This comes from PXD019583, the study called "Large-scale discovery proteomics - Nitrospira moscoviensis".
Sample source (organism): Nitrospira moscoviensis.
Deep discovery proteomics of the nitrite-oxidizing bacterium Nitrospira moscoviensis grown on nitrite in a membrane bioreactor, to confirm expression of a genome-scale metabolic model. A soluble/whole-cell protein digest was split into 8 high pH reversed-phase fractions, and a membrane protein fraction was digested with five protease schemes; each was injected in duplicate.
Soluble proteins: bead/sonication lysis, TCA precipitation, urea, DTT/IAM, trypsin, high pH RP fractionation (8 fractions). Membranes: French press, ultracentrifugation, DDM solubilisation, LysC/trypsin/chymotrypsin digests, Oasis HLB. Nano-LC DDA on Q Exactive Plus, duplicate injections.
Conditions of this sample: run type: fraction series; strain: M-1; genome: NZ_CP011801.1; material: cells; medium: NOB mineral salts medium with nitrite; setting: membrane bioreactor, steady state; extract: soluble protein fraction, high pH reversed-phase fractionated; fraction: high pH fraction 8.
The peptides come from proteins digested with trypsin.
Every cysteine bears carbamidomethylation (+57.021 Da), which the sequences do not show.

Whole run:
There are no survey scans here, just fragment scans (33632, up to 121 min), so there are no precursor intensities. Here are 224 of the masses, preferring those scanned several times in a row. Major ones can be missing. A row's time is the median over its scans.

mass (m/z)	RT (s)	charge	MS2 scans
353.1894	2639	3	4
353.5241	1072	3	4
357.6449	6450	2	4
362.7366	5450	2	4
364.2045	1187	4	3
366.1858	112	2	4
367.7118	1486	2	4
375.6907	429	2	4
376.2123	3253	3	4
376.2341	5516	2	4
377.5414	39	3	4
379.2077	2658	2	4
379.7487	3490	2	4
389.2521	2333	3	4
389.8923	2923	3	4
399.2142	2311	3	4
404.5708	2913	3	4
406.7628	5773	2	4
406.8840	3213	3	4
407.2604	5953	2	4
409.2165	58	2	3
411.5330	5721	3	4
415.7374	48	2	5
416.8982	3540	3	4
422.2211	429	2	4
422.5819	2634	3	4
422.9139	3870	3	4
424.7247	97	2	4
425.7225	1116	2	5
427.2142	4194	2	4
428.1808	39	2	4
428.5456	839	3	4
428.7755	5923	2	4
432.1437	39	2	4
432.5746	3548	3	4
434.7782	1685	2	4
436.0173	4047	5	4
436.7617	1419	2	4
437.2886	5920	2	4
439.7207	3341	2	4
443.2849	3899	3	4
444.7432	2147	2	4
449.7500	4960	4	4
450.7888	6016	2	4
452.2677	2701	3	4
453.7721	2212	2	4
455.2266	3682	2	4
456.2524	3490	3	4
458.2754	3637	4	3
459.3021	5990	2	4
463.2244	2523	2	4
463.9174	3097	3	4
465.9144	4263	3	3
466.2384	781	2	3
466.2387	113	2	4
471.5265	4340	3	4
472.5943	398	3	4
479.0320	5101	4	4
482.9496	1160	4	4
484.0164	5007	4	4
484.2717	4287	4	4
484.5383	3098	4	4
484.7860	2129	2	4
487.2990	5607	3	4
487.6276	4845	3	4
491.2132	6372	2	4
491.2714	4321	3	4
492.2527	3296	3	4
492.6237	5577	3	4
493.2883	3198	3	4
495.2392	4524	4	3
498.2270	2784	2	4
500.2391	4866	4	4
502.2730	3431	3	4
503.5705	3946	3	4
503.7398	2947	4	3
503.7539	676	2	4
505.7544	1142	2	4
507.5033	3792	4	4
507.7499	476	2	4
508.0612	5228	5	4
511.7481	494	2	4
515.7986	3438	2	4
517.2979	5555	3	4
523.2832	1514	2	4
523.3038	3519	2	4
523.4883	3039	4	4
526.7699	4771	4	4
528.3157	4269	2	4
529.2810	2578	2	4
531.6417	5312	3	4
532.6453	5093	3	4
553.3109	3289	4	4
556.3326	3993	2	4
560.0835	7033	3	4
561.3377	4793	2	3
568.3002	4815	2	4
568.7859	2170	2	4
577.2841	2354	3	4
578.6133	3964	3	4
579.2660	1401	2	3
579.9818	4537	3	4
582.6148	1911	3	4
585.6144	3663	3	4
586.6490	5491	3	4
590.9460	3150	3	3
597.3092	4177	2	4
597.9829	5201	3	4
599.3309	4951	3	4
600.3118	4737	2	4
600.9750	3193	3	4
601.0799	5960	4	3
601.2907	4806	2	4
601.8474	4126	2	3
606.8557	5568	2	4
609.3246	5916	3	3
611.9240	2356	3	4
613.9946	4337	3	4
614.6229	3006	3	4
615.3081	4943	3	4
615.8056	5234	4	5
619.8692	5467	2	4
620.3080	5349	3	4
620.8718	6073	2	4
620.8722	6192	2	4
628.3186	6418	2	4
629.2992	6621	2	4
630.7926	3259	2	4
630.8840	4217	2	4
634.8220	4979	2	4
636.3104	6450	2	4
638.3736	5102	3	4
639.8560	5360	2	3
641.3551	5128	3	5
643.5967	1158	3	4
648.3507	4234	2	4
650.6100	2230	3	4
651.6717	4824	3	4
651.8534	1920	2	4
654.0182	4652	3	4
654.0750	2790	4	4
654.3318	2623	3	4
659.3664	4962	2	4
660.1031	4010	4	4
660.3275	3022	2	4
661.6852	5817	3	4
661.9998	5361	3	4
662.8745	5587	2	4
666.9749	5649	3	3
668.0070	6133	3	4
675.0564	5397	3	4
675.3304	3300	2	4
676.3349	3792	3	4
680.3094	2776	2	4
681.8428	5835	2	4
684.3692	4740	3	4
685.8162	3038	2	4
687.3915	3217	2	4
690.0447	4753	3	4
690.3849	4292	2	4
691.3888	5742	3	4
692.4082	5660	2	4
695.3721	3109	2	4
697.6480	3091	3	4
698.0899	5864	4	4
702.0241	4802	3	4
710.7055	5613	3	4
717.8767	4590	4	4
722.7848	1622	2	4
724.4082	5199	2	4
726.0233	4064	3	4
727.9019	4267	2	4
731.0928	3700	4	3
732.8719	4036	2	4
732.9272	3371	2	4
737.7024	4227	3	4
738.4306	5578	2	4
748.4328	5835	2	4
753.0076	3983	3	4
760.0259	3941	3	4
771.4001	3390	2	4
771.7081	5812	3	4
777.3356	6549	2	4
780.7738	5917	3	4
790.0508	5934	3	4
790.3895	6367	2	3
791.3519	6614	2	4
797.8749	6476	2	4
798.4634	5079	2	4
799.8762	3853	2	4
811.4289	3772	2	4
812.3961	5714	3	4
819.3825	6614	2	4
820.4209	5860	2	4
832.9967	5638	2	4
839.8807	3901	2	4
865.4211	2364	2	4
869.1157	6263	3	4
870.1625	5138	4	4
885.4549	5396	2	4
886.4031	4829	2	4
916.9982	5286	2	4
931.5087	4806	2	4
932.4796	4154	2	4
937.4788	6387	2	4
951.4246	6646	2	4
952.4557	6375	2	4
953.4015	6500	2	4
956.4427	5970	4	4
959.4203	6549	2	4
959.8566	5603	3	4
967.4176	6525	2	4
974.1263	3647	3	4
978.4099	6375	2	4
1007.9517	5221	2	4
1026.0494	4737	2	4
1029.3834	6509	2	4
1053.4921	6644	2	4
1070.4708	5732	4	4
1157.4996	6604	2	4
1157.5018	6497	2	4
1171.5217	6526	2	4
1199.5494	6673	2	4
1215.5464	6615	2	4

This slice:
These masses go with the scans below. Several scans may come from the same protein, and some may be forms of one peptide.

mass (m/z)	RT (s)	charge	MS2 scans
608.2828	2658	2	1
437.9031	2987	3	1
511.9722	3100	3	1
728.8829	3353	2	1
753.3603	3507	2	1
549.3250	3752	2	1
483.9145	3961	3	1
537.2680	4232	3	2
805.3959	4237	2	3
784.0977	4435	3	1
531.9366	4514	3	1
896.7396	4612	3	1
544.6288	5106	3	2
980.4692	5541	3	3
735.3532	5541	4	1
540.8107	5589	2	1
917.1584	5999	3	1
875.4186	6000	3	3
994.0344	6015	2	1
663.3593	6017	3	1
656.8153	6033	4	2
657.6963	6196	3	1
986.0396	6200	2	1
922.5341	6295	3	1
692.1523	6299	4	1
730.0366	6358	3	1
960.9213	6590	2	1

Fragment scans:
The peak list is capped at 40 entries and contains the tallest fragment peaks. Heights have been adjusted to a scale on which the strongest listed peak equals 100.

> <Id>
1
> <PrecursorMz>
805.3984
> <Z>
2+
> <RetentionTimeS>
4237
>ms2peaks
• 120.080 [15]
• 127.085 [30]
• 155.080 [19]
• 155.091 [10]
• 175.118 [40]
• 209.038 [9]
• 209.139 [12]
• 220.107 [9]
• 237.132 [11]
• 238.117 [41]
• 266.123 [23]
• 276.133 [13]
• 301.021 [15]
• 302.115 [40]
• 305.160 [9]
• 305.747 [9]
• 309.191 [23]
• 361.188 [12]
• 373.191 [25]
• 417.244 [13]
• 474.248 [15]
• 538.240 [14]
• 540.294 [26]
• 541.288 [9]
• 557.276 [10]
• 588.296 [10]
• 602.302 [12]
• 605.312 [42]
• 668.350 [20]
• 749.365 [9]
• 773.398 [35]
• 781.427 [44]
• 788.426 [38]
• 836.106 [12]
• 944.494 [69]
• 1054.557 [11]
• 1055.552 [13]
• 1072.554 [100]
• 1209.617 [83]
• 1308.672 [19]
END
Peak assignments: y1 +R at 175.118, y4 +AFF at 540.294, y5 +Q at 668.350, y6 +L at 781.427, y7 +Y at 944.494, y8 +Q at 1072.554, y9 +H at 1209.617, y9^2 at 605.312, y10 +V at 1308.672, b2 +GP at 155.080, b3 +M[+15.9949] at 302.115, b5 +VH at 538.240, y2-NH3 at 305.160, b3-CH4SO at 238.117, b6-CH4SO at 602.302, a2 at 127.085, precursor-CH4SO^2 at 773.398, VH-CO internal at 209.139, VH internal at 237.132, HQ internal at 266.123, imm. F at 120.080
Rank 1: GPM[+15.9949]VHQYLQAFFR
Probability: 99%
Source protein: Iron-sulfur cluster carrier protein (mrp, A0A0K2GD16)

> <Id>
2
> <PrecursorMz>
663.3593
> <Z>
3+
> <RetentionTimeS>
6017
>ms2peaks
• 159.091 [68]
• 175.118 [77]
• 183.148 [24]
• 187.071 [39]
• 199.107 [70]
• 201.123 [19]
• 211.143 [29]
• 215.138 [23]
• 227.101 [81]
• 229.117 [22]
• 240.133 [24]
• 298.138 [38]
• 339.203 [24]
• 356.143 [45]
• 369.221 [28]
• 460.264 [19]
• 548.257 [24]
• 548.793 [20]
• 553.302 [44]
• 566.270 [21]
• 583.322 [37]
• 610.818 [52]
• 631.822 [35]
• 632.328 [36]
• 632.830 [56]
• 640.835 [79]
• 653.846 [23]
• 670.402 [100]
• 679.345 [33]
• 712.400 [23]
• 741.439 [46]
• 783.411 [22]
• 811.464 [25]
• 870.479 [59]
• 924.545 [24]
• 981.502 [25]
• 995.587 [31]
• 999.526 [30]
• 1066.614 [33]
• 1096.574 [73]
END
Peak assignments: y1 +R at 175.118, y3 +VW at 460.264, y5 +PL at 670.402, y6 +A at 741.439, y7 +E at 870.479, y8 +E at 999.526, y9 +P at 1096.574, y9^2 at 548.793, b6 at 679.345, y8-H2O at 981.502, EAP internal at 298.138, PEE internal at 356.143, imm. W at 159.091
Rank 1: LISM[+15.9949]AFLVPEEAPLVWR as its M+1 isotope
Probability: 99%
Source protein: Iron-sulfur cluster carrier protein (mrp, A0A0K2GD16)

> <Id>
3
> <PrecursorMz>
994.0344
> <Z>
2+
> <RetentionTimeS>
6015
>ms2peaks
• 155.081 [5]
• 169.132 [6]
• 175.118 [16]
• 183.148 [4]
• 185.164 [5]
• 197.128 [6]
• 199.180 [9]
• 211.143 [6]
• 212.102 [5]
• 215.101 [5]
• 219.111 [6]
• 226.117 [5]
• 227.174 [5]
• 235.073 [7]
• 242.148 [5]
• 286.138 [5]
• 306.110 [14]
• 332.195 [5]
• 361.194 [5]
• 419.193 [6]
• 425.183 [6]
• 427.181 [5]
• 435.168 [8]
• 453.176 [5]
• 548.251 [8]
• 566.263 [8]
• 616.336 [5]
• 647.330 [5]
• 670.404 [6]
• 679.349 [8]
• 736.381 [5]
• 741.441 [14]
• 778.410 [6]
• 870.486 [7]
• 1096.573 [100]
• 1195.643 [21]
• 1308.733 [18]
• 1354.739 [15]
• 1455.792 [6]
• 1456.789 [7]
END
Peak assignments: y1 +R at 175.118, y2 +W at 361.194, y5 +PLV at 670.404, y6 +A at 741.441, y7 +E at 870.486, y9 +PE at 1096.573, y10 +V at 1195.643, y11 +L at 1308.733, y12 +F at 1455.792, b2 +LI at 227.174, b6 at 679.349, a2 at 199.180, VP-CO internal at 169.132, PL-CO internal at 183.148, VP internal at 197.128, PL internal at 211.143, AF internal at 219.111, SM[+15.9949] internal at 235.073, SM[+15.9949]A internal at 306.110, AFL internal at 332.195, ISM[+15.9949]A internal at 419.193, PEEA internal at 427.181, SM[+15.9949]AF internal at 453.176, y12 iso1 at 1456.789
Rank 1: LISM[+15.9949]AFLVPEEAPLVWR
Probability: 99%
Source protein: Iron-sulfur cluster carrier protein (mrp, A0A0K2GD16)

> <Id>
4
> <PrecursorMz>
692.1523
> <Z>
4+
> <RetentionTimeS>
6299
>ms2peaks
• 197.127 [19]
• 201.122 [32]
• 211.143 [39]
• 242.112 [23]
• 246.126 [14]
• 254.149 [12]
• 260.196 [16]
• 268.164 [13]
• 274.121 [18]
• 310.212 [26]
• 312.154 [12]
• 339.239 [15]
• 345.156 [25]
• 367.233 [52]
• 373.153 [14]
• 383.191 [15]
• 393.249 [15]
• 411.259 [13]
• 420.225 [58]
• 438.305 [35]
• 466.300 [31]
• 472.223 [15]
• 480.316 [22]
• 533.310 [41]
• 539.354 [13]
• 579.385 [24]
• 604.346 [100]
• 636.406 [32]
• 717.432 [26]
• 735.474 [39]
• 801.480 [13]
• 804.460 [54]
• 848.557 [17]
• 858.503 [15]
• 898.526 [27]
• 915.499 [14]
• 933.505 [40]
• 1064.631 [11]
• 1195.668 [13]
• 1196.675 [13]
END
Peak assignments: y2 +LK at 260.196, y3 +C at 420.225, y4 +L at 533.310, y5 +A at 604.346, y6 +I at 717.432, y7 +S at 804.460, y8 +E at 933.505, b2 +VP at 197.127, b3 +I at 310.212, b4 +G at 367.233, b5 +V at 466.300, b6 +I at 579.385, b7 +G at 636.406, b8 +V at 735.474, b9 +I at 848.557, b11 +SE at 1064.631, b12 +M at 1195.668, y8-H2O at 915.499, b17-H2O^2 at 858.503, a4 at 339.239, a5 at 438.305, IS internal at 201.122, PI internal at 211.143, LC-CO internal at 246.126, PIG internal at 268.164, LC internal at 274.121, ALC internal at 345.156, PLVT internal at 411.259, PIGVI internal at 480.316, b12 iso1 at 1196.675
Rank 1: VPIGVIGVISEMKPLVTVESIALCLK
Probability: 98%
Source protein: Gamma-glutamyl phosphate reductase (proA, A0A0K2GAX5)

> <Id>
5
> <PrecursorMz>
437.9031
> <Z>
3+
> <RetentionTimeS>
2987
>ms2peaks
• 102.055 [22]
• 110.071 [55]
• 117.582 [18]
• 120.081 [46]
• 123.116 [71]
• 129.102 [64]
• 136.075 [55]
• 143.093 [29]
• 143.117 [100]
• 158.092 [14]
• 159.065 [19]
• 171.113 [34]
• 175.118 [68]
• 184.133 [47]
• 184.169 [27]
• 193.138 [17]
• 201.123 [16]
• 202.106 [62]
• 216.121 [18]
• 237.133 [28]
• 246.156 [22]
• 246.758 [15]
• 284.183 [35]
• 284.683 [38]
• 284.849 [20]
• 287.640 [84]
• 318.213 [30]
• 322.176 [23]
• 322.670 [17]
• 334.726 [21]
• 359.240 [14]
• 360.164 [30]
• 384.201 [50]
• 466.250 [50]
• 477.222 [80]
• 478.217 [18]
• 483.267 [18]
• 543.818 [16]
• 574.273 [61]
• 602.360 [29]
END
Peak assignments: y1 +R at 175.118, y4 +GMN at 477.222, y5 +P at 574.273, y5^2 at 287.640, b2 +VH at 237.133, b3 +F at 384.201, b4 +V at 483.267, y1-NH3 at 158.092, imm. H at 110.071, imm. F at 120.081
Rank 1: VHFVLAAPGMNR
Probability: 99%
Source protein: Lipoprotein (NITMOv2_1527, A0A0K2GBJ4)

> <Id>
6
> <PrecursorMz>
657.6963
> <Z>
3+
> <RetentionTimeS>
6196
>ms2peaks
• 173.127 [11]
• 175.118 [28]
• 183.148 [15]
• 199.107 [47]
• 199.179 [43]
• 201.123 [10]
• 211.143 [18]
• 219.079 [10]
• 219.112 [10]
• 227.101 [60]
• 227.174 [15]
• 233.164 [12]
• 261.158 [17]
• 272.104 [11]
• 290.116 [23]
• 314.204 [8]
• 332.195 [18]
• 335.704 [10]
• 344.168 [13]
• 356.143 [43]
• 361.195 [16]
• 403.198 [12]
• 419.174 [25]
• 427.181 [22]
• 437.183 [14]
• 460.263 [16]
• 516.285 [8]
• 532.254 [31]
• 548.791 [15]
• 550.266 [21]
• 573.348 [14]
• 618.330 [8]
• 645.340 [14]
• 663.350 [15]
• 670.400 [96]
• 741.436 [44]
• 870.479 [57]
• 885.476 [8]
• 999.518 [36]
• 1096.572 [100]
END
Against scan 3, the neutral mass is about 15.99 Da lighter. Shared peaks include scan 3's b2, y1, y2, y5, y6, y7 and y9. Shifted by that mass: scan 3's b6 to 663.350.
Peak assignments: y1 +R at 175.118, y2 +W at 361.195, y3 +V at 460.263, y4 +L at 573.348, y5 +P at 670.400, y5^2 at 335.704, y6 +A at 741.436, y7 +E at 870.479, y8 +E at 999.518, y9 +P at 1096.572, y9^2 at 548.791, b2 +LI at 227.174, b3 +S at 314.204, b5 +MA at 516.285, b6 +F at 663.350, y2-NH3 at 344.168, b6-H2O at 645.340, a2 at 199.179, IS-CO internal at 173.127, PL-CO internal at 183.148, PE-CO internal at 199.107, IS internal at 201.123, PL internal at 211.143, SM internal at 219.079, AF internal at 219.112, PE internal at 227.101, FL-CO internal at 233.164, FL internal at 261.158, SMA-H2O internal at 272.104, SMA internal at 290.116, AFL internal at 332.195, PEE internal at 356.143, ISMA internal at 403.198, PEEA internal at 427.181, SMAF internal at 437.183
Rank 1: LISMAFLVPEEAPLVWR
Probability: 99%
Source protein: Iron-sulfur cluster carrier protein (mrp, A0A0K2GD16)

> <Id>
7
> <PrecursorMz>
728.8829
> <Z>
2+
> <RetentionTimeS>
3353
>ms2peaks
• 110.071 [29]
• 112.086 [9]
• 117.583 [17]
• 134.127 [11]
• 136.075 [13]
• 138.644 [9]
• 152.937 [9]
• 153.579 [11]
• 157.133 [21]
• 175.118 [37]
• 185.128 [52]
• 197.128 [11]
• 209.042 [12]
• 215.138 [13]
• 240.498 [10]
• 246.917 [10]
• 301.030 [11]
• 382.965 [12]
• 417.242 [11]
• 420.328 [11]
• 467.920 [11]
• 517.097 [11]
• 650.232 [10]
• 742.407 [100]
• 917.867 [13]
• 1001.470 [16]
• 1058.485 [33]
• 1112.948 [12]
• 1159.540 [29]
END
Peak assignments: y1 +R at 175.118, y3 +IE at 417.242, y6 +PVE at 742.407, y9 +SGD at 1001.470, y10 +G at 1058.485, y11 +T at 1159.540, b2 +LA at 185.128, a2 at 157.133, PV internal at 197.128, LT internal at 215.138, imm. R-NH3 at 112.086
Rank 1: LALTGSGDPVEIER
Probability: 90%
Source protein: Endonuclease III (nth, A0A0K2GC23)

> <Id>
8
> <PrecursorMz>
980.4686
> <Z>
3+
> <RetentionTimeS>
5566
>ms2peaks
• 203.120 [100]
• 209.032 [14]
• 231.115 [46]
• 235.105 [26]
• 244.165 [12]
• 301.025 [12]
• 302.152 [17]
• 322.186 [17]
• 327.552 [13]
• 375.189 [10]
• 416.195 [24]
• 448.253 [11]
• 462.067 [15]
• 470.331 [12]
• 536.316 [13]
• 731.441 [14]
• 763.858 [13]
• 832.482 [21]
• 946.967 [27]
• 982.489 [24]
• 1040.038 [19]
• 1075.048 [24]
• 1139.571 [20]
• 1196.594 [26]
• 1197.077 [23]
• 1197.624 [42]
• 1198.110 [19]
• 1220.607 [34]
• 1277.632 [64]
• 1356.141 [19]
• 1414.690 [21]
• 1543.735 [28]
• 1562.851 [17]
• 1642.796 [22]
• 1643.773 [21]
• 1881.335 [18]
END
Peak assignments: y4 at 448.253, y7 +AVI at 731.441, y8 +T at 832.482, y11 +PCM at 1220.607, y12 +G at 1277.632, y13 +H at 1414.690, y14 +E at 1543.735, y15 +V at 1642.796, y17^2 +HI at 946.967, y18^2 +A at 982.489, y22^2 at 1196.594, b2 +MV at 231.115, b3 +A at 302.152, b4 +N at 416.195, y14-NH3^2 at 763.858, b15-H2O at 1643.773, a2 at 203.120, LAH internal at 322.186
Rank 1: MVANMDEALAHIVEHGPCMTAVIATTR as its M+1 isotope
Probability: 99%
Source protein: Gamma-glutamyl phosphate reductase (proA, A0A0K2GAX5)

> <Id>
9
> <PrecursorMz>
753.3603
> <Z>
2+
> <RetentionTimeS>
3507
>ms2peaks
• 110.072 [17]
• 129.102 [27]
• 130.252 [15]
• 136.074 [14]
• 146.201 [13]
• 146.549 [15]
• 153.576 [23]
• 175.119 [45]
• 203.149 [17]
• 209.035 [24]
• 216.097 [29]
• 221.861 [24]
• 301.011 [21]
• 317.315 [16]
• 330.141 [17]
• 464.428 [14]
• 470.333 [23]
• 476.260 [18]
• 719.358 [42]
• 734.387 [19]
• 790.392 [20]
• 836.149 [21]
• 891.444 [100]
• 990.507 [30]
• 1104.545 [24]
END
Peak assignments: y1 +R at 175.119, y4 +MAV at 476.260, y6 +GW at 719.358, y7 +A at 790.392, y8 +T at 891.444, y9 +V at 990.507, y10 +N at 1104.545, SQ internal at 216.097
Rank 1: ADSQNVTAGWMAVR
Probability: 99%
Source protein: Lipoprotein (NITMOv2_1527, A0A0K2GBJ4)

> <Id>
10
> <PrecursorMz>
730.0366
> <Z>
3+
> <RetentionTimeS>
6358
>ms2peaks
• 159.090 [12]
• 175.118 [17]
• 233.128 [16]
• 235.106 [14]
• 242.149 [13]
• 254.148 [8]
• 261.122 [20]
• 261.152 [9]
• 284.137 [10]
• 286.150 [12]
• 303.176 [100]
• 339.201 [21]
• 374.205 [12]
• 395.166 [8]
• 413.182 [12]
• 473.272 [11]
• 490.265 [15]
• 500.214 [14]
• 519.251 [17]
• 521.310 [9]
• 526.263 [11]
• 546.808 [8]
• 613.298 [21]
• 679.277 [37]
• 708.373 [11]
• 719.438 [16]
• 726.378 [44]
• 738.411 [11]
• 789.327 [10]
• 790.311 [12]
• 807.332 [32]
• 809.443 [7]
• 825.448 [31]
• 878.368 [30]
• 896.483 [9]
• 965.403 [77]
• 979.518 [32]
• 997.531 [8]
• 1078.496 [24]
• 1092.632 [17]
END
Peak assignments: y1 +R at 175.118, y2 +Q at 303.176, y4 +TD at 519.251, y5 +C at 679.277, y6 +Q at 807.332, y7 +A at 878.368, y8 +S at 965.403, y9 +L at 1078.496, b4 at 500.214, b5 +L at 613.298, b6 +L at 726.378, b7 +V at 825.448, b8 +A at 896.483, b9 +T at 997.531, y2-NH3 at 286.150, y6-H2O at 789.327, y6-NH3 at 790.311, y6-H2O^2 at 395.166, b6-H2O at 708.373, b9-H2O at 979.518, PW internal at 284.137, PWE internal at 413.182, PWEL internal at 526.263, PWELLV internal at 738.411, imm. W at 159.090
Rank 1: SPWELLVATILSAQCTDQR
Probability: 99%
Source protein: Endonuclease III (nth, A0A0K2GC23)

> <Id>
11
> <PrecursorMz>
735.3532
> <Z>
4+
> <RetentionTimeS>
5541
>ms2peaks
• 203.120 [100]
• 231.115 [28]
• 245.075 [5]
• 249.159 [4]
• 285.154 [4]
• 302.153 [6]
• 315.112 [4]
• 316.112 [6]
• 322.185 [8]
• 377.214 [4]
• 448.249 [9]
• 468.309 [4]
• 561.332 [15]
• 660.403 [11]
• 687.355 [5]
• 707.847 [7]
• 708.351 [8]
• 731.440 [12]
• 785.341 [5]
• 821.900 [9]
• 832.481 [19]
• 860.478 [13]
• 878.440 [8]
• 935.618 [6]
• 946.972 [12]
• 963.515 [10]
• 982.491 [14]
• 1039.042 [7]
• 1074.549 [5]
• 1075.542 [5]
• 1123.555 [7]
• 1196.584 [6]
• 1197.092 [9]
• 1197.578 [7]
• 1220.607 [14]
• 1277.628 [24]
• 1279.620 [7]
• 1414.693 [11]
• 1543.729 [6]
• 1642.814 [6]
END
Peak assignments: y3 +TTR at 377.214, y4 +A at 448.249, y5 +I at 561.332, y6 +V at 660.403, y7 +A at 731.440, y8 +T at 832.481, y9 +M at 963.515, y10 +C at 1123.555, y11 +P at 1220.607, y12 +G at 1277.628, y13 +H at 1414.693, y13^2 at 707.847, y14 +E at 1543.729, y15 +V at 1642.814, y15^2 at 821.900, y16^2 +I at 878.440, y17^2 +H at 946.972, y18^2 +A at 982.491, y19^2 +L at 1039.042, y20^2 +A at 1074.549, y22^2 +DE at 1196.584, b2 +MV at 231.115, b3 +A at 302.153, a2 at 203.120, DE internal at 245.075, VAN internal at 285.154, GPC internal at 315.112, DEA internal at 316.112, LAH internal at 322.185, y13^2 iso1 at 708.351, y22^2 iso1 at 1197.092
Rank 1: MVANMDEALAHIVEHGPCMTAVIATTR
Probability: 99%
Source protein: Gamma-glutamyl phosphate reductase (proA, A0A0K2GAX5)

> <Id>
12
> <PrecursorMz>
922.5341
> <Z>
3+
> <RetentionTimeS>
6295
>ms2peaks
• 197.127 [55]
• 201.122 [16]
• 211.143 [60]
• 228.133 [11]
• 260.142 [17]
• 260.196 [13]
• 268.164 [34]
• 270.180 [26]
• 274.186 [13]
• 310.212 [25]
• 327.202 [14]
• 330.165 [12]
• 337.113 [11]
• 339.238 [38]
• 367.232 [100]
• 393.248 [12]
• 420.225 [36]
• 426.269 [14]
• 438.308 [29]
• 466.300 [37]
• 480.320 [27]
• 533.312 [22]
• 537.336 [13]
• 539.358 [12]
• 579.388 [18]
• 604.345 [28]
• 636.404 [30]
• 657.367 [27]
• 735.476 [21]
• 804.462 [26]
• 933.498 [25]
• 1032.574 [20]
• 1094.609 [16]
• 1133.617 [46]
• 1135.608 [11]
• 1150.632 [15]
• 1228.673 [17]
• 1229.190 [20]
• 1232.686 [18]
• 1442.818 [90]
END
Same neutral mass as scan 4, at another charge and at about the same time. The peaks in common include that scan's b7, b8, y2, y3, y4, y5, y7 and y8.
Peak assignments: y2 +LK at 260.196, y3 +C at 420.225, y4 +L at 533.312, y5 +A at 604.345, y7 +SI at 804.462, y8 +E at 933.498, y9 +V at 1032.574, y10 +T at 1133.617, y11 +V at 1232.686, y13 +PL at 1442.818, y21^2 at 1150.632, b2 +VP at 197.127, b3 +I at 310.212, b4 +G at 367.232, b5 +V at 466.300, b6 +I at 579.388, b7 +G at 636.404, b8 +V at 735.476, a4 at 339.238, a5 at 438.308, IS internal at 201.122, PI internal at 211.143, MK internal at 260.142, PIG internal at 268.164, IGV internal at 270.180, GVIG internal at 327.202, ISE internal at 330.165, PIGVIG internal at 537.336
Rank 1: VPIGVIGVISEMKPLVTVESIALCLK
Probability: 99%
Source protein: Gamma-glutamyl phosphate reductase (proA, A0A0K2GAX5)

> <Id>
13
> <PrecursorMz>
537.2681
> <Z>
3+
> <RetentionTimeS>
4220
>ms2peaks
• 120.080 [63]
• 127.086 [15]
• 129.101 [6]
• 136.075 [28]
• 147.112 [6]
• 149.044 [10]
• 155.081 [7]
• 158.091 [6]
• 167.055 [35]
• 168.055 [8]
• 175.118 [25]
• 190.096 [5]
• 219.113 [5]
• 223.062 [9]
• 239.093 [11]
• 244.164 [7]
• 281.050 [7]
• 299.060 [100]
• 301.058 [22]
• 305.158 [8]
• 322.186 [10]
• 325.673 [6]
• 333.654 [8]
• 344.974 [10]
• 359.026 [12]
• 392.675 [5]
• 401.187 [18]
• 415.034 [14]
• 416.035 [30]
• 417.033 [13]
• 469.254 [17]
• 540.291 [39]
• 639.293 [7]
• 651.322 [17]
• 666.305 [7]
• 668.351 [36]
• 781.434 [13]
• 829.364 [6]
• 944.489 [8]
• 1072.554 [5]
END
The same neutral mass as scan 1, in a different charge state and at about the same time. Recurring here: that scan's b2, y1, y4, y5, y6, y7 and y8.
Peak assignments: y1 +R at 175.118, y2 +F at 322.186, y3 +F at 469.254, y4 +A at 540.291, y5 +Q at 668.351, y6 +L at 781.434, y7 +Y at 944.489, y8 +Q at 1072.554, b2 +GP at 155.081, b4 +M[+15.9949]V at 401.187, b6 +HQ at 666.305, b6^2 at 333.654, b7 +Y at 829.364, y1-NH3 at 158.091, y2-NH3 at 305.158, y5-NH3 at 651.322, a2 at 127.086, AF internal at 219.113, imm. F at 120.080, imm. Y at 136.075
Rank 1: GPM[+15.9949]VHQYLQAFFR
Probability: 99%
Source protein: Iron-sulfur cluster carrier protein (mrp, A0A0K2GD16)

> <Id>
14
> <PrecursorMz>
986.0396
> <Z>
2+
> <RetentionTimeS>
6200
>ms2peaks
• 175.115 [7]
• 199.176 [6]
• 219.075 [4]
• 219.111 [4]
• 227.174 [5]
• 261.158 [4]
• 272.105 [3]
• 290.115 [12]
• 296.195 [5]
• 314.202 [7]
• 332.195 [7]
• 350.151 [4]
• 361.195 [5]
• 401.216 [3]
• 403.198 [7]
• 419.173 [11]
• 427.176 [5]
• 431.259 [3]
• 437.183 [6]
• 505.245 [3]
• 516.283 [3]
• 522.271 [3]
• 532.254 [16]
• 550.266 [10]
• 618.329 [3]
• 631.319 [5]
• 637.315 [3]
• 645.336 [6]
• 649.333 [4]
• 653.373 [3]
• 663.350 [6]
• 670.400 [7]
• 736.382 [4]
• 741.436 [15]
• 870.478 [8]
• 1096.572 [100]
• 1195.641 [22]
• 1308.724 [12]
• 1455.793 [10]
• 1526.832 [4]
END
Same neutral mass as scan 6, in a different charge state and at about the same time. Shared peaks include that scan's b2, b5, b6, y2, y5, y6, y7 and y9.
Peak assignments: y2 +WR at 361.195, y5 +PLV at 670.400, y6 +A at 741.436, y7 +E at 870.478, y9 +PE at 1096.572, y10 +V at 1195.641, y11 +L at 1308.724, y12 +F at 1455.793, y13 +A at 1526.832, b2 +LI at 227.174, b5 +SMA at 516.283, b6 +F at 663.350, y5-NH3 at 653.373, b3-H2O at 296.195, b6-H2O at 645.336, AF internal at 219.111, FL internal at 261.158, SMA-H2O internal at 272.105, SMA internal at 290.115, AFL internal at 332.195, MAF internal at 350.151, ISMA internal at 403.198, SMAF internal at 437.183, PEEAPL internal at 637.315
Rank 1: LISMAFLVPEEAPLVWR
Probability: 99%
Source protein: Iron-sulfur cluster carrier protein (mrp, A0A0K2GD16)

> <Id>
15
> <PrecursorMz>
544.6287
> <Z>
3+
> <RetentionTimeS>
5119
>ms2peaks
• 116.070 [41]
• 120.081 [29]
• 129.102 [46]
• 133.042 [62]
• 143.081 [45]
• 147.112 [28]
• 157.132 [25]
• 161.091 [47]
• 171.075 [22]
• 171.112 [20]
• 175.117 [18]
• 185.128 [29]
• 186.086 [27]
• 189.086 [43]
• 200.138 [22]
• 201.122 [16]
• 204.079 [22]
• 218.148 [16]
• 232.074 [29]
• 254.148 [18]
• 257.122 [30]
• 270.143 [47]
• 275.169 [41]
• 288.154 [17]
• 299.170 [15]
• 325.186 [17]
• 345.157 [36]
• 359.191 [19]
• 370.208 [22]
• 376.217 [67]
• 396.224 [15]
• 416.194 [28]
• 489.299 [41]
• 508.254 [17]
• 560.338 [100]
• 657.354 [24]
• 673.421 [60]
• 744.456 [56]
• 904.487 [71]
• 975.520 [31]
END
Peak assignments: y1 +K at 147.112, y2 +A at 218.148, y3 +G at 275.169, y4 +T at 376.217, y5 +L at 489.299, y6 +A at 560.338, y7 +L at 673.421, y8 +A at 744.456, y9 +C at 904.487, y10 +A at 975.520, b2 +ST at 189.086, b3 +V at 288.154, b4 +A at 359.191, b7 +ANL at 657.354, y1-H2O at 129.102, y2-H2O at 200.138, y2-NH3 at 201.122, b2-H2O at 171.075, b3-H2O at 270.143, a2 at 161.091, AA internal at 143.081, LA-CO internal at 157.132, VA internal at 171.112, LA internal at 185.128, AN internal at 186.086, AC-CO internal at 204.079, AC internal at 232.074, AAN internal at 257.122, ANL internal at 299.170, LAC internal at 345.157, AANL internal at 370.208, LACA internal at 416.194, imm. C(cam) at 133.042
Rank 1: STVAANLACALALTGAK
Probability: 99%
Source protein: Iron-sulfur cluster carrier protein (mrp, A0A0K2GD16)

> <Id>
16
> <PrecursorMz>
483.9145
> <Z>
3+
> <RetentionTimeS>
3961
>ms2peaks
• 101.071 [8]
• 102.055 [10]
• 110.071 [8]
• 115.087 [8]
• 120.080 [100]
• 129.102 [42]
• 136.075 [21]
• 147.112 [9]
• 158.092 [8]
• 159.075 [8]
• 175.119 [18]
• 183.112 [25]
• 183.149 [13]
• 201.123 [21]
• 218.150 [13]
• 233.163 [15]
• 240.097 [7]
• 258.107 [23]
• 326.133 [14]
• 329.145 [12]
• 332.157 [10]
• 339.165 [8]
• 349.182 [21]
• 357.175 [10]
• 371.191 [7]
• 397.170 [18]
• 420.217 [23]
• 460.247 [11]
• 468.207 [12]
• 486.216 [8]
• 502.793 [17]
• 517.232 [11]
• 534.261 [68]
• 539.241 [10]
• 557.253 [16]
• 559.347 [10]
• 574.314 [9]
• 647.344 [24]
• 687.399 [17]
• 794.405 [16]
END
Peak assignments: y1 +R at 175.119, y3 +SS at 349.182, y4 +A at 420.217, y5 +N at 534.261, y6 +I at 647.344, y7 +F at 794.405, b5 at 486.216, b6 +A at 557.253, y1-NH3 at 158.092, y3-NH3 at 332.157, y5-NH3 at 517.232, b3-H2O at 326.133, b4-H2O at 397.170, b5-H2O at 468.207, b6-H2O at 539.241, a1 at 102.055, a2 at 201.123, AS internal at 159.075, DAA internal at 258.107, DAAA internal at 329.145, VDAA internal at 357.175, imm. F at 120.080
Rank 1: EVDAAAVFINASSR
Probability: 99%
Source protein: Gamma-glutamyl phosphate reductase (proA, A0A0K2GAX5)

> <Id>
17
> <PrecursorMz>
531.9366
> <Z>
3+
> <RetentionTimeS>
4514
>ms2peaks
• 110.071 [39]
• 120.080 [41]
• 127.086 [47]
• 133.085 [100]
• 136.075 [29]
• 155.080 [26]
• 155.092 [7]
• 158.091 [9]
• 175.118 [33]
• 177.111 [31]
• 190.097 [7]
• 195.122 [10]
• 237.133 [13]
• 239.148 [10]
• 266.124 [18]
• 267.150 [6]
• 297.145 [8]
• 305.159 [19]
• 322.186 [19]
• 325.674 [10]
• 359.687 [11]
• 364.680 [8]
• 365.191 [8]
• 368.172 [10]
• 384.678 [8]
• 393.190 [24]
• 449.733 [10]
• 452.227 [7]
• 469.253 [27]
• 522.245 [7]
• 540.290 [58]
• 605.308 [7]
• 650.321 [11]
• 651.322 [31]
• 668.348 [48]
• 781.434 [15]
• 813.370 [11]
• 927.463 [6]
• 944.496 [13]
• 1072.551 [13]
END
Relative to scan 1, this peptide measures about 15.99 Da lighter. The peaks in common include scan 1's b2, y1, y4, y5, y6, y7, y8 and y9^2. Moved by the same mass: scan 1's b5 to 522.245.
Peak assignments: y1 +R at 175.118, y2 +F at 322.186, y3 +F at 469.253, y4 +A at 540.290, y5 +Q at 668.348, y6 +L at 781.434, y7 +Y at 944.496, y8 +Q at 1072.551, y9^2 +H at 605.308, b2 +GP at 155.080, b5 +MVH at 522.245, b7 +QY at 813.370, y1-NH3 at 158.091, y2-NH3 at 305.159, y3-NH3 at 452.227, y5-NH3 at 651.322, y7-NH3 at 927.463, a2 at 127.086, VH internal at 237.133, HQ internal at 266.124, VHQ internal at 365.191, MVH internal at 368.172, imm. H at 110.071, imm. F at 120.080, imm. Y at 136.075
Rank 1: GPMVHQYLQAFFR
Probability: 99%
Source protein: Iron-sulfur cluster carrier protein (mrp, A0A0K2GD16)

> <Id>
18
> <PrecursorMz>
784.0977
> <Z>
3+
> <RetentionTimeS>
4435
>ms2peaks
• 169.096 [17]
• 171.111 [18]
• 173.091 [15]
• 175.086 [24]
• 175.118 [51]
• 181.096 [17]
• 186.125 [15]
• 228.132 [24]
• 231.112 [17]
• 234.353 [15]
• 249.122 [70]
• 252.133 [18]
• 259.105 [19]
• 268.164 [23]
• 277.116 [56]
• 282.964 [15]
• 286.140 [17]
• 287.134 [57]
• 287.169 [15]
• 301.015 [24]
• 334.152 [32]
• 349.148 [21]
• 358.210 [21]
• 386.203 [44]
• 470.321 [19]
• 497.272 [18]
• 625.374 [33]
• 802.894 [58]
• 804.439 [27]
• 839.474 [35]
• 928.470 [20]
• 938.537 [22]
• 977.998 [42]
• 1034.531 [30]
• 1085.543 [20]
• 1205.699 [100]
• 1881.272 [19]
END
Peak assignments: y1 +R at 175.118, y5 at 625.374, y7 +VD at 839.474, y8 +V at 938.537, y11 +PAV at 1205.699, b2 +TA at 173.091, b3 +N at 287.134, b4 +V at 386.203, y15-NH3^2 at 804.439, a4 at 358.210, LGG internal at 228.132, PAV internal at 268.164, YGQ internal at 349.148
Rank 1: TANVILGGAYGQPAVVVDTHVIR
Probability: 90%
Source protein: Endonuclease III (nth, A0A0K2GC23)

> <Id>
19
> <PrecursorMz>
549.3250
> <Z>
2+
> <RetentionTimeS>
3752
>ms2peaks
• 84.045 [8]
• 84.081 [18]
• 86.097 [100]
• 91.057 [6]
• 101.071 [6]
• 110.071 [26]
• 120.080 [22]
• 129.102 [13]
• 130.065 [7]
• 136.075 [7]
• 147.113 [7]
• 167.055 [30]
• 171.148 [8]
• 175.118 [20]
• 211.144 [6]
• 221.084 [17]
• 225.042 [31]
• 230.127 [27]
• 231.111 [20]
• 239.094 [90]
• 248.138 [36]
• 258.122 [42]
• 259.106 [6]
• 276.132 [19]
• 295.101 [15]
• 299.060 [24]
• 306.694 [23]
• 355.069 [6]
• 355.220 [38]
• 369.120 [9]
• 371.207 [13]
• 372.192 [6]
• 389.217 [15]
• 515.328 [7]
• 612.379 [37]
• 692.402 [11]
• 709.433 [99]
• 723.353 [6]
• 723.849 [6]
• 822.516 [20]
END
Peak assignments: y1 +R at 175.118, y4 +LIN at 515.328, y5 +P at 612.379, y5^2 at 306.694, y6 +P at 709.433, y6^2 at 355.220, y7 +L at 822.516, b2 +QF at 276.132, b3 +L at 389.217, y6-NH3 at 692.402, b2-H2O at 258.122, b2-NH3 at 259.106, b3-H2O at 371.207, b3-NH3 at 372.192, a1 at 101.071, a2 at 248.138, LP internal at 211.144, imm. Q-NH3 at 84.045, imm. L/I at 86.097, imm. F at 120.080
Rank 1: QFLPPLINR
Probability: 99%
Source protein: Gamma-glutamyl phosphate reductase (proA, A0A0K2GAX5)

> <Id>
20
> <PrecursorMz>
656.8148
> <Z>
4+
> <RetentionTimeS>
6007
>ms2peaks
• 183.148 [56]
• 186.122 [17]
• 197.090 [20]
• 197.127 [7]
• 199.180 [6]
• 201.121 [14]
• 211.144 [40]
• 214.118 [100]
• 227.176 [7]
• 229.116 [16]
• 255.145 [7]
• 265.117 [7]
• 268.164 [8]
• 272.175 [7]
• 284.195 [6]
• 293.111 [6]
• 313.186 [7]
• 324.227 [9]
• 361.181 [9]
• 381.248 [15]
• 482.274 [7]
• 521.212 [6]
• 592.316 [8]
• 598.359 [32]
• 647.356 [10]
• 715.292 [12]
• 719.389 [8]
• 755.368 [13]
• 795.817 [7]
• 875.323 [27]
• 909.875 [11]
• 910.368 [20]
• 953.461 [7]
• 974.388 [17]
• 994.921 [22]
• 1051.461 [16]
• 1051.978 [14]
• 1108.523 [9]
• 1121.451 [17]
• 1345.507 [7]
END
Peak assignments: y3 +GER at 361.181, y4 +C at 521.212, y6 +GH at 715.292, y7 +C at 875.323, y8 +V at 974.388, y9 +F at 1121.451, y13^2 at 795.817, y15^2 +VE at 909.875, y17^2 +GI at 994.921, y18^2 +L at 1051.461, b2 +VN at 214.118, b3 +V at 313.186, b20^3 at 755.368, b2-NH3 at 197.090, a2 at 186.122, PL-CO internal at 183.148, VP internal at 197.127, LL-CO internal at 199.180, VE-CO internal at 201.121, PL internal at 211.144, LL internal at 227.176, VE internal at 229.116, LLG internal at 284.195, PLL internal at 324.227, PLLG internal at 381.248, y15^2 iso1 at 910.368
Rank 1: VNVPLLGIVENMSHFVCGHCGER
Probability: 99%
Source protein: Iron-sulfur cluster carrier protein (mrp, A0A0K2GD16)

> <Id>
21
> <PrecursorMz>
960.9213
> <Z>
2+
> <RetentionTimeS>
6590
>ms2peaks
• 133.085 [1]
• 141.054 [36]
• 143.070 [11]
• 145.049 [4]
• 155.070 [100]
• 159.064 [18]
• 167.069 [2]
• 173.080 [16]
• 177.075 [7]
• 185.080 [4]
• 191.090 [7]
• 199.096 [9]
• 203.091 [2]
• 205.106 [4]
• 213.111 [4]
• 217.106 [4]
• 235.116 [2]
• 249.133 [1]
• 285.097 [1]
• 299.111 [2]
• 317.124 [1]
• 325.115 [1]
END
Peak assignments: none made
Rank 1: unassigned

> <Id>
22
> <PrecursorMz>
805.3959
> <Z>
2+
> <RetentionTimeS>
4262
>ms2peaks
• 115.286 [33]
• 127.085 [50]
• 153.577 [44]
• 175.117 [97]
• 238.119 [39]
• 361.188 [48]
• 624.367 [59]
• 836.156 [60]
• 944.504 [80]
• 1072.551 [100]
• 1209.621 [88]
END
The same precursor as scan 1 and at about the same time. Recurring here: that scan's y1, y7, y8 and y9.
Peak assignments: y1 +R at 175.117, y7 at 944.504, y8 +Q at 1072.551, y9 +H at 1209.621, b3-CH4SO at 238.119, a2 at 127.085
Rank 1: GPM[+15.9949]VHQYLQAFFR
Probability: 90%
Source protein: Iron-sulfur cluster carrier protein (mrp, A0A0K2GD16)

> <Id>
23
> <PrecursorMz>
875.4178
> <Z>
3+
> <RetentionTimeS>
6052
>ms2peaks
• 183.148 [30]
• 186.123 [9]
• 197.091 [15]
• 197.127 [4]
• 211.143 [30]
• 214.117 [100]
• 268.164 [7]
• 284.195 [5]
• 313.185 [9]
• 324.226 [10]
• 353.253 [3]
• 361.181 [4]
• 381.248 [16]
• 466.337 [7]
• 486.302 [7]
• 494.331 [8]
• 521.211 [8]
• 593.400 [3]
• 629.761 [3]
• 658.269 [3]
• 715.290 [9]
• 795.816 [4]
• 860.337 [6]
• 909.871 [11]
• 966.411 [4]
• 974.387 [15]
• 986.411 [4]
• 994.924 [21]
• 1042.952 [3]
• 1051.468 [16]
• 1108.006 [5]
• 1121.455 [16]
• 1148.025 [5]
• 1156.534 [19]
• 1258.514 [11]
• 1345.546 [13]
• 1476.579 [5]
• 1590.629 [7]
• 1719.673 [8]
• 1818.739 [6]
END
Same neutral mass as scan 20, in a different charge state. The peaks in common include that scan's y4, y6, y8, y9, y13^2, y15^2, y17^2 and y18^2.
Peak assignments: y3 +GER at 361.181, y4 +C at 521.211, y5 +H at 658.269, y6 +G at 715.290, y8 +VC at 974.387, y9 +F at 1121.455, y10 +H at 1258.514, y10^2 at 629.761, y11 +S at 1345.546, y12 +M at 1476.579, y13 +N at 1590.629, y13^2 at 795.816, y14 +E at 1719.673, y14^2 at 860.337, y15 +V at 1818.739, y15^2 at 909.871, y16^2 +I at 966.411, y17^2 +G at 994.924, y18^2 +L at 1051.468, y19^2 +L at 1108.006, y20^2 +P at 1156.534, b2 +VN at 214.117, b3 +V at 313.185, y17-NH3^2 at 986.411, y18-NH3^2 at 1042.952, y20-NH3^2 at 1148.025, b2-NH3 at 197.091, a2 at 186.123, PL-CO internal at 183.148, VP internal at 197.127, PL internal at 211.143, LLG internal at 284.195, PLL internal at 324.226, PLLG internal at 381.248, PLLGI internal at 494.331, PLLGIV internal at 593.400
Rank 1: VNVPLLGIVENMSHFVCGHCGER
Probability: 99%
Source protein: Iron-sulfur cluster carrier protein (mrp, A0A0K2GD16)

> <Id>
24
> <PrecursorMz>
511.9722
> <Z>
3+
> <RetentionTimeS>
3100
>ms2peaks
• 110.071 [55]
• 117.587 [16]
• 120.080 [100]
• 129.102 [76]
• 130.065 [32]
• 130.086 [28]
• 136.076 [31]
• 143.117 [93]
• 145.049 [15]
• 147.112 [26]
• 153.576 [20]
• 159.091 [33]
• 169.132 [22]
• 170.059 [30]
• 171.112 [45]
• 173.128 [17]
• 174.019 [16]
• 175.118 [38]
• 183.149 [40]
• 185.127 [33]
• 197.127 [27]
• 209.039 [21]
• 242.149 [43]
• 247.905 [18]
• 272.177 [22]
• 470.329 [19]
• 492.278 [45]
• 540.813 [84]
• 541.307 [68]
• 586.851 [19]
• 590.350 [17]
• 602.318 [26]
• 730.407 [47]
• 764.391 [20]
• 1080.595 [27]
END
Peak assignments: y1 +R at 175.118, y5 at 602.318, y6 +K at 730.407, y9^2 +GPV at 492.278, y10 +P at 1080.595, y10^2 at 540.813, y11^2 +V at 590.350, b2 +GL at 171.112, b3 +A at 242.149, a2 at 143.117
Rank 1: GLALVPGPVKDQALR
Probability: 99%
Source protein: Gamma-glutamyl phosphate reductase (proA, A0A0K2GAX5)

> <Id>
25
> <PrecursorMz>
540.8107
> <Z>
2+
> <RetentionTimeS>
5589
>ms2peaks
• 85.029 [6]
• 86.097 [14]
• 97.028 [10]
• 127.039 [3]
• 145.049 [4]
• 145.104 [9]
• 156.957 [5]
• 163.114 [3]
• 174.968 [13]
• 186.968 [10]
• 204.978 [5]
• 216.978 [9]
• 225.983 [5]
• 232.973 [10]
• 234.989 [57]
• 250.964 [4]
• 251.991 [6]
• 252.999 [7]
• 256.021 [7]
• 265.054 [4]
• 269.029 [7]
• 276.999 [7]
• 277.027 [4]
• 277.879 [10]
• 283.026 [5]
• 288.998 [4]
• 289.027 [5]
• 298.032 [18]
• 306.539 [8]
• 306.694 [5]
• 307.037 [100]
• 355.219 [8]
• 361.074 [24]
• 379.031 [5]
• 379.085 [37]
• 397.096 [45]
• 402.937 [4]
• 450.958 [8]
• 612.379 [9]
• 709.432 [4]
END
Relative to scan 19, the neutral mass is about 17.03 Da lighter. Recurring here: that scan's y5, y5^2, y6 and y6^2.
Peak assignments: y5 at 612.379, y5^2 at 306.694, y6 +P at 709.432, y6^2 at 355.219, imm. L/I at 86.097
Rank 1: [-17.0265]-QFLPPLINR
Probability: 90%
Source protein: Gamma-glutamyl phosphate reductase (proA, A0A0K2GAX5)

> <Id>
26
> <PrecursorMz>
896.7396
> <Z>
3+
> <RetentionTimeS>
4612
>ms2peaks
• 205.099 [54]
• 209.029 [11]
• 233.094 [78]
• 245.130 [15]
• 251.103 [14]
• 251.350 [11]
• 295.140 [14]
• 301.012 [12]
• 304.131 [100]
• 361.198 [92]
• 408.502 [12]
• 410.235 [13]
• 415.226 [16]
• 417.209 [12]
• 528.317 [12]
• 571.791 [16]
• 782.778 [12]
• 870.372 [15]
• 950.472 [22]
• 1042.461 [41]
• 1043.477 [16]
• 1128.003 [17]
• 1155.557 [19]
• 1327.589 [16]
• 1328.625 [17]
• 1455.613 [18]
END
Peak assignments: y2 +WR at 361.198, y7 at 870.372, y9 +TA at 1042.461, y10 +I at 1155.557, b2 +TM at 233.094, b3 +A at 304.131, b4 +L at 417.209, y21-NH3^2 at 1128.003, a2 at 205.099, LM internal at 245.130
Rank 1: TMALMGQMAMTGHTAITAAGEHDWR
Probability: 90%
Source protein: Gamma-glutamyl phosphate reductase (proA, A0A0K2GAX5)

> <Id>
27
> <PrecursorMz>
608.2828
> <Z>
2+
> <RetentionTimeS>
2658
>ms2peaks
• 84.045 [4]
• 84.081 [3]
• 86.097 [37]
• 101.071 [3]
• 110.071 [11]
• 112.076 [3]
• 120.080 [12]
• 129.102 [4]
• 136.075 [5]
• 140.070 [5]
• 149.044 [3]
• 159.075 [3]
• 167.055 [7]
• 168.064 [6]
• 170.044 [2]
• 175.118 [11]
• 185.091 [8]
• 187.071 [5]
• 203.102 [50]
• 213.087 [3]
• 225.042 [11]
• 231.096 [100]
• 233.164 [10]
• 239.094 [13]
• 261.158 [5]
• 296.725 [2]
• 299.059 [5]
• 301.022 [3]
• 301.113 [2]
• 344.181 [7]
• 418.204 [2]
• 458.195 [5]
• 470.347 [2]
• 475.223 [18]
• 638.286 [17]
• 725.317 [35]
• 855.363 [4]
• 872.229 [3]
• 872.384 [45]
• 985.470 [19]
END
Peak assignments: y1 +R at 175.118, y4 +GGE at 418.204, y5 +G at 475.223, y6 +Y at 638.286, y7 +S at 725.317, y8 +F at 872.384, y9 +I at 985.470, b2 +TE at 231.096, b3 +I at 344.181, y5-NH3 at 458.195, y8-NH3 at 855.363, b2-H2O at 213.087, a2 at 203.102, GE-CO internal at 159.075, GE internal at 187.071, IF-CO internal at 233.164, IF internal at 261.158, GGGE internal at 301.113, imm. E-H2O at 84.045, imm. L/I at 86.097, imm. F at 120.080, imm. Y at 136.075
Rank 1: TEIFSYGGGER
Probability: 99%
Source protein: Iron-sulfur cluster carrier protein (mrp, A0A0K2GD16)

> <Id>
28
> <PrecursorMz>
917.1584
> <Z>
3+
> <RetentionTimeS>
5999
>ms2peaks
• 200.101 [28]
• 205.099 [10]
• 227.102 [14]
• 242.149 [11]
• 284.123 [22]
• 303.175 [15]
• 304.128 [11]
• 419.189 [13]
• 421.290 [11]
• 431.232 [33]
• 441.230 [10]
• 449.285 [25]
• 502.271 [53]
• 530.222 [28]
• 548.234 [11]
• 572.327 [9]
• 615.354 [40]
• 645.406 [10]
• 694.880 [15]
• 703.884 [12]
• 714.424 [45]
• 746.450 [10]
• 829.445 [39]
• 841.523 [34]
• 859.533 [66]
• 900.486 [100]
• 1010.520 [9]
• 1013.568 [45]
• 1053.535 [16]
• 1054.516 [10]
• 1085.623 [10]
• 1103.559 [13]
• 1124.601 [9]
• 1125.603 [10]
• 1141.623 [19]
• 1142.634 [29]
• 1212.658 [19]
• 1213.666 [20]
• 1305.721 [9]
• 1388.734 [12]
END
Peak assignments: y2 +QR at 303.175, y3 +Q at 431.232, y4 +A at 502.271, y5 +L at 615.354, y6 +V at 714.424, y7 +D at 829.445, y8 +A at 900.486, y9 +I at 1013.568, y10 +Q at 1141.623, y11 +A at 1212.658, b4 at 449.285, b6 +PV at 645.406, b7 +T at 746.450, b8 +I at 859.533, b10 +PE at 1085.623, b12 +GY at 1305.721, b13^2 +T at 703.884, b21^2 at 1124.601, b8-H2O at 841.523, b13-H2O at 1388.734, b13-H2O^2 at 694.880, a4 at 421.290, AQ internal at 200.101, PE internal at 227.102, QI internal at 242.149, PEG internal at 284.123, TMA internal at 304.128, TIPE internal at 441.230, PEGYT internal at 548.234, y11 iso1 at 1213.666
Rank 1: VVLHPVTIPEGYTMAQIADVLAQQR
Probability: 99%
Source protein: Endolytic murein transglycosylase (mltG, A0A0K2GD72)

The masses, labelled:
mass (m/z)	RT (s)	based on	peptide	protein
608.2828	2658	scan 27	TEIFSYGGGER	mrp
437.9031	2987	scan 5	VHFVLAAPGMNR	Lipoprotein (A0A0K2GBJ4)
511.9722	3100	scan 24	GLALVPGPVKDQALR	proA
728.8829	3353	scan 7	LALTGSGDPVEIER	nth
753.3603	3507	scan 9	ADSQNVTAGWMAVR	Lipoprotein (A0A0K2GBJ4)
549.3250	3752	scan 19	QFLPPLINR	proA
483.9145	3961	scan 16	EVDAAAVFINASSR	proA
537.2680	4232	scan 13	GPM[+15.9949]VHQYLQAFFR	mrp
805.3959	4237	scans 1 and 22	GPM[+15.9949]VHQYLQAFFR	mrp
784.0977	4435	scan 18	TANVILGGAYGQPAVVVDTHVIR	nth
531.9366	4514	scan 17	GPMVHQYLQAFFR	mrp
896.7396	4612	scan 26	TMALMGQMAMTGHTAITAAGEHDWR	proA
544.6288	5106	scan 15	STVAANLACALALTGAK	mrp
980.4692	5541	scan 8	MVANMDEALAHIVEHGPCMTAVIATTR as its M+1 isotope	proA
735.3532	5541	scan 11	MVANMDEALAHIVEHGPCMTAVIATTR	proA
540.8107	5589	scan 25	[-17.0265]-QFLPPLINR	proA
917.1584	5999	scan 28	VVLHPVTIPEGYTMAQIADVLAQQR	mltG
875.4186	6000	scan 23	VNVPLLGIVENMSHFVCGHCGER	mrp
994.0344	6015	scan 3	LISM[+15.9949]AFLVPEEAPLVWR	mrp
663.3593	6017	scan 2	LISM[+15.9949]AFLVPEEAPLVWR as its M+1 isotope	mrp
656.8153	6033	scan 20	VNVPLLGIVENMSHFVCGHCGER	mrp
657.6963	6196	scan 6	LISMAFLVPEEAPLVWR	mrp
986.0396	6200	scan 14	LISMAFLVPEEAPLVWR	mrp
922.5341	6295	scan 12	VPIGVIGVISEMKPLVTVESIALCLK	proA
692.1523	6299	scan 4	VPIGVIGVISEMKPLVTVESIALCLK	proA
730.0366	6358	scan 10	SPWELLVATILSAQCTDQR	nth
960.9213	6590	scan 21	unknown	-

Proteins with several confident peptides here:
- Scans 1, 2, 3, 6, 13, 14, 15, 17, 20, 22, 23 and 27: 5 peptides of Iron-sulfur cluster carrier protein (mrp, A0A0K2GD16). These scans cover residues 38-54, 94-123 and 181-214 of its 290 residues.
- Scans 4, 8, 11, 12, 16, 19, 24, 25 and 26: 6 peptides of Gamma-glutamyl phosphate reductase (proA, A0A0K2GAX5). These scans cover residues 23-37, 125-150, 283-291, 306-330, 342-368 and 378-391 of its 454 residues.
- Scans 5 and 9: 2 peptides of Lipoprotein (NITMOv2_1527, A0A0K2GBJ4). These scans cover residues 123-148 of its 220 residues.
- Scans 7, 10 and 18: 3 peptides of Endonuclease III (nth, A0A0K2GC23). These scans cover residues 38-56, 131-153 and 158-171 of its 221 residues.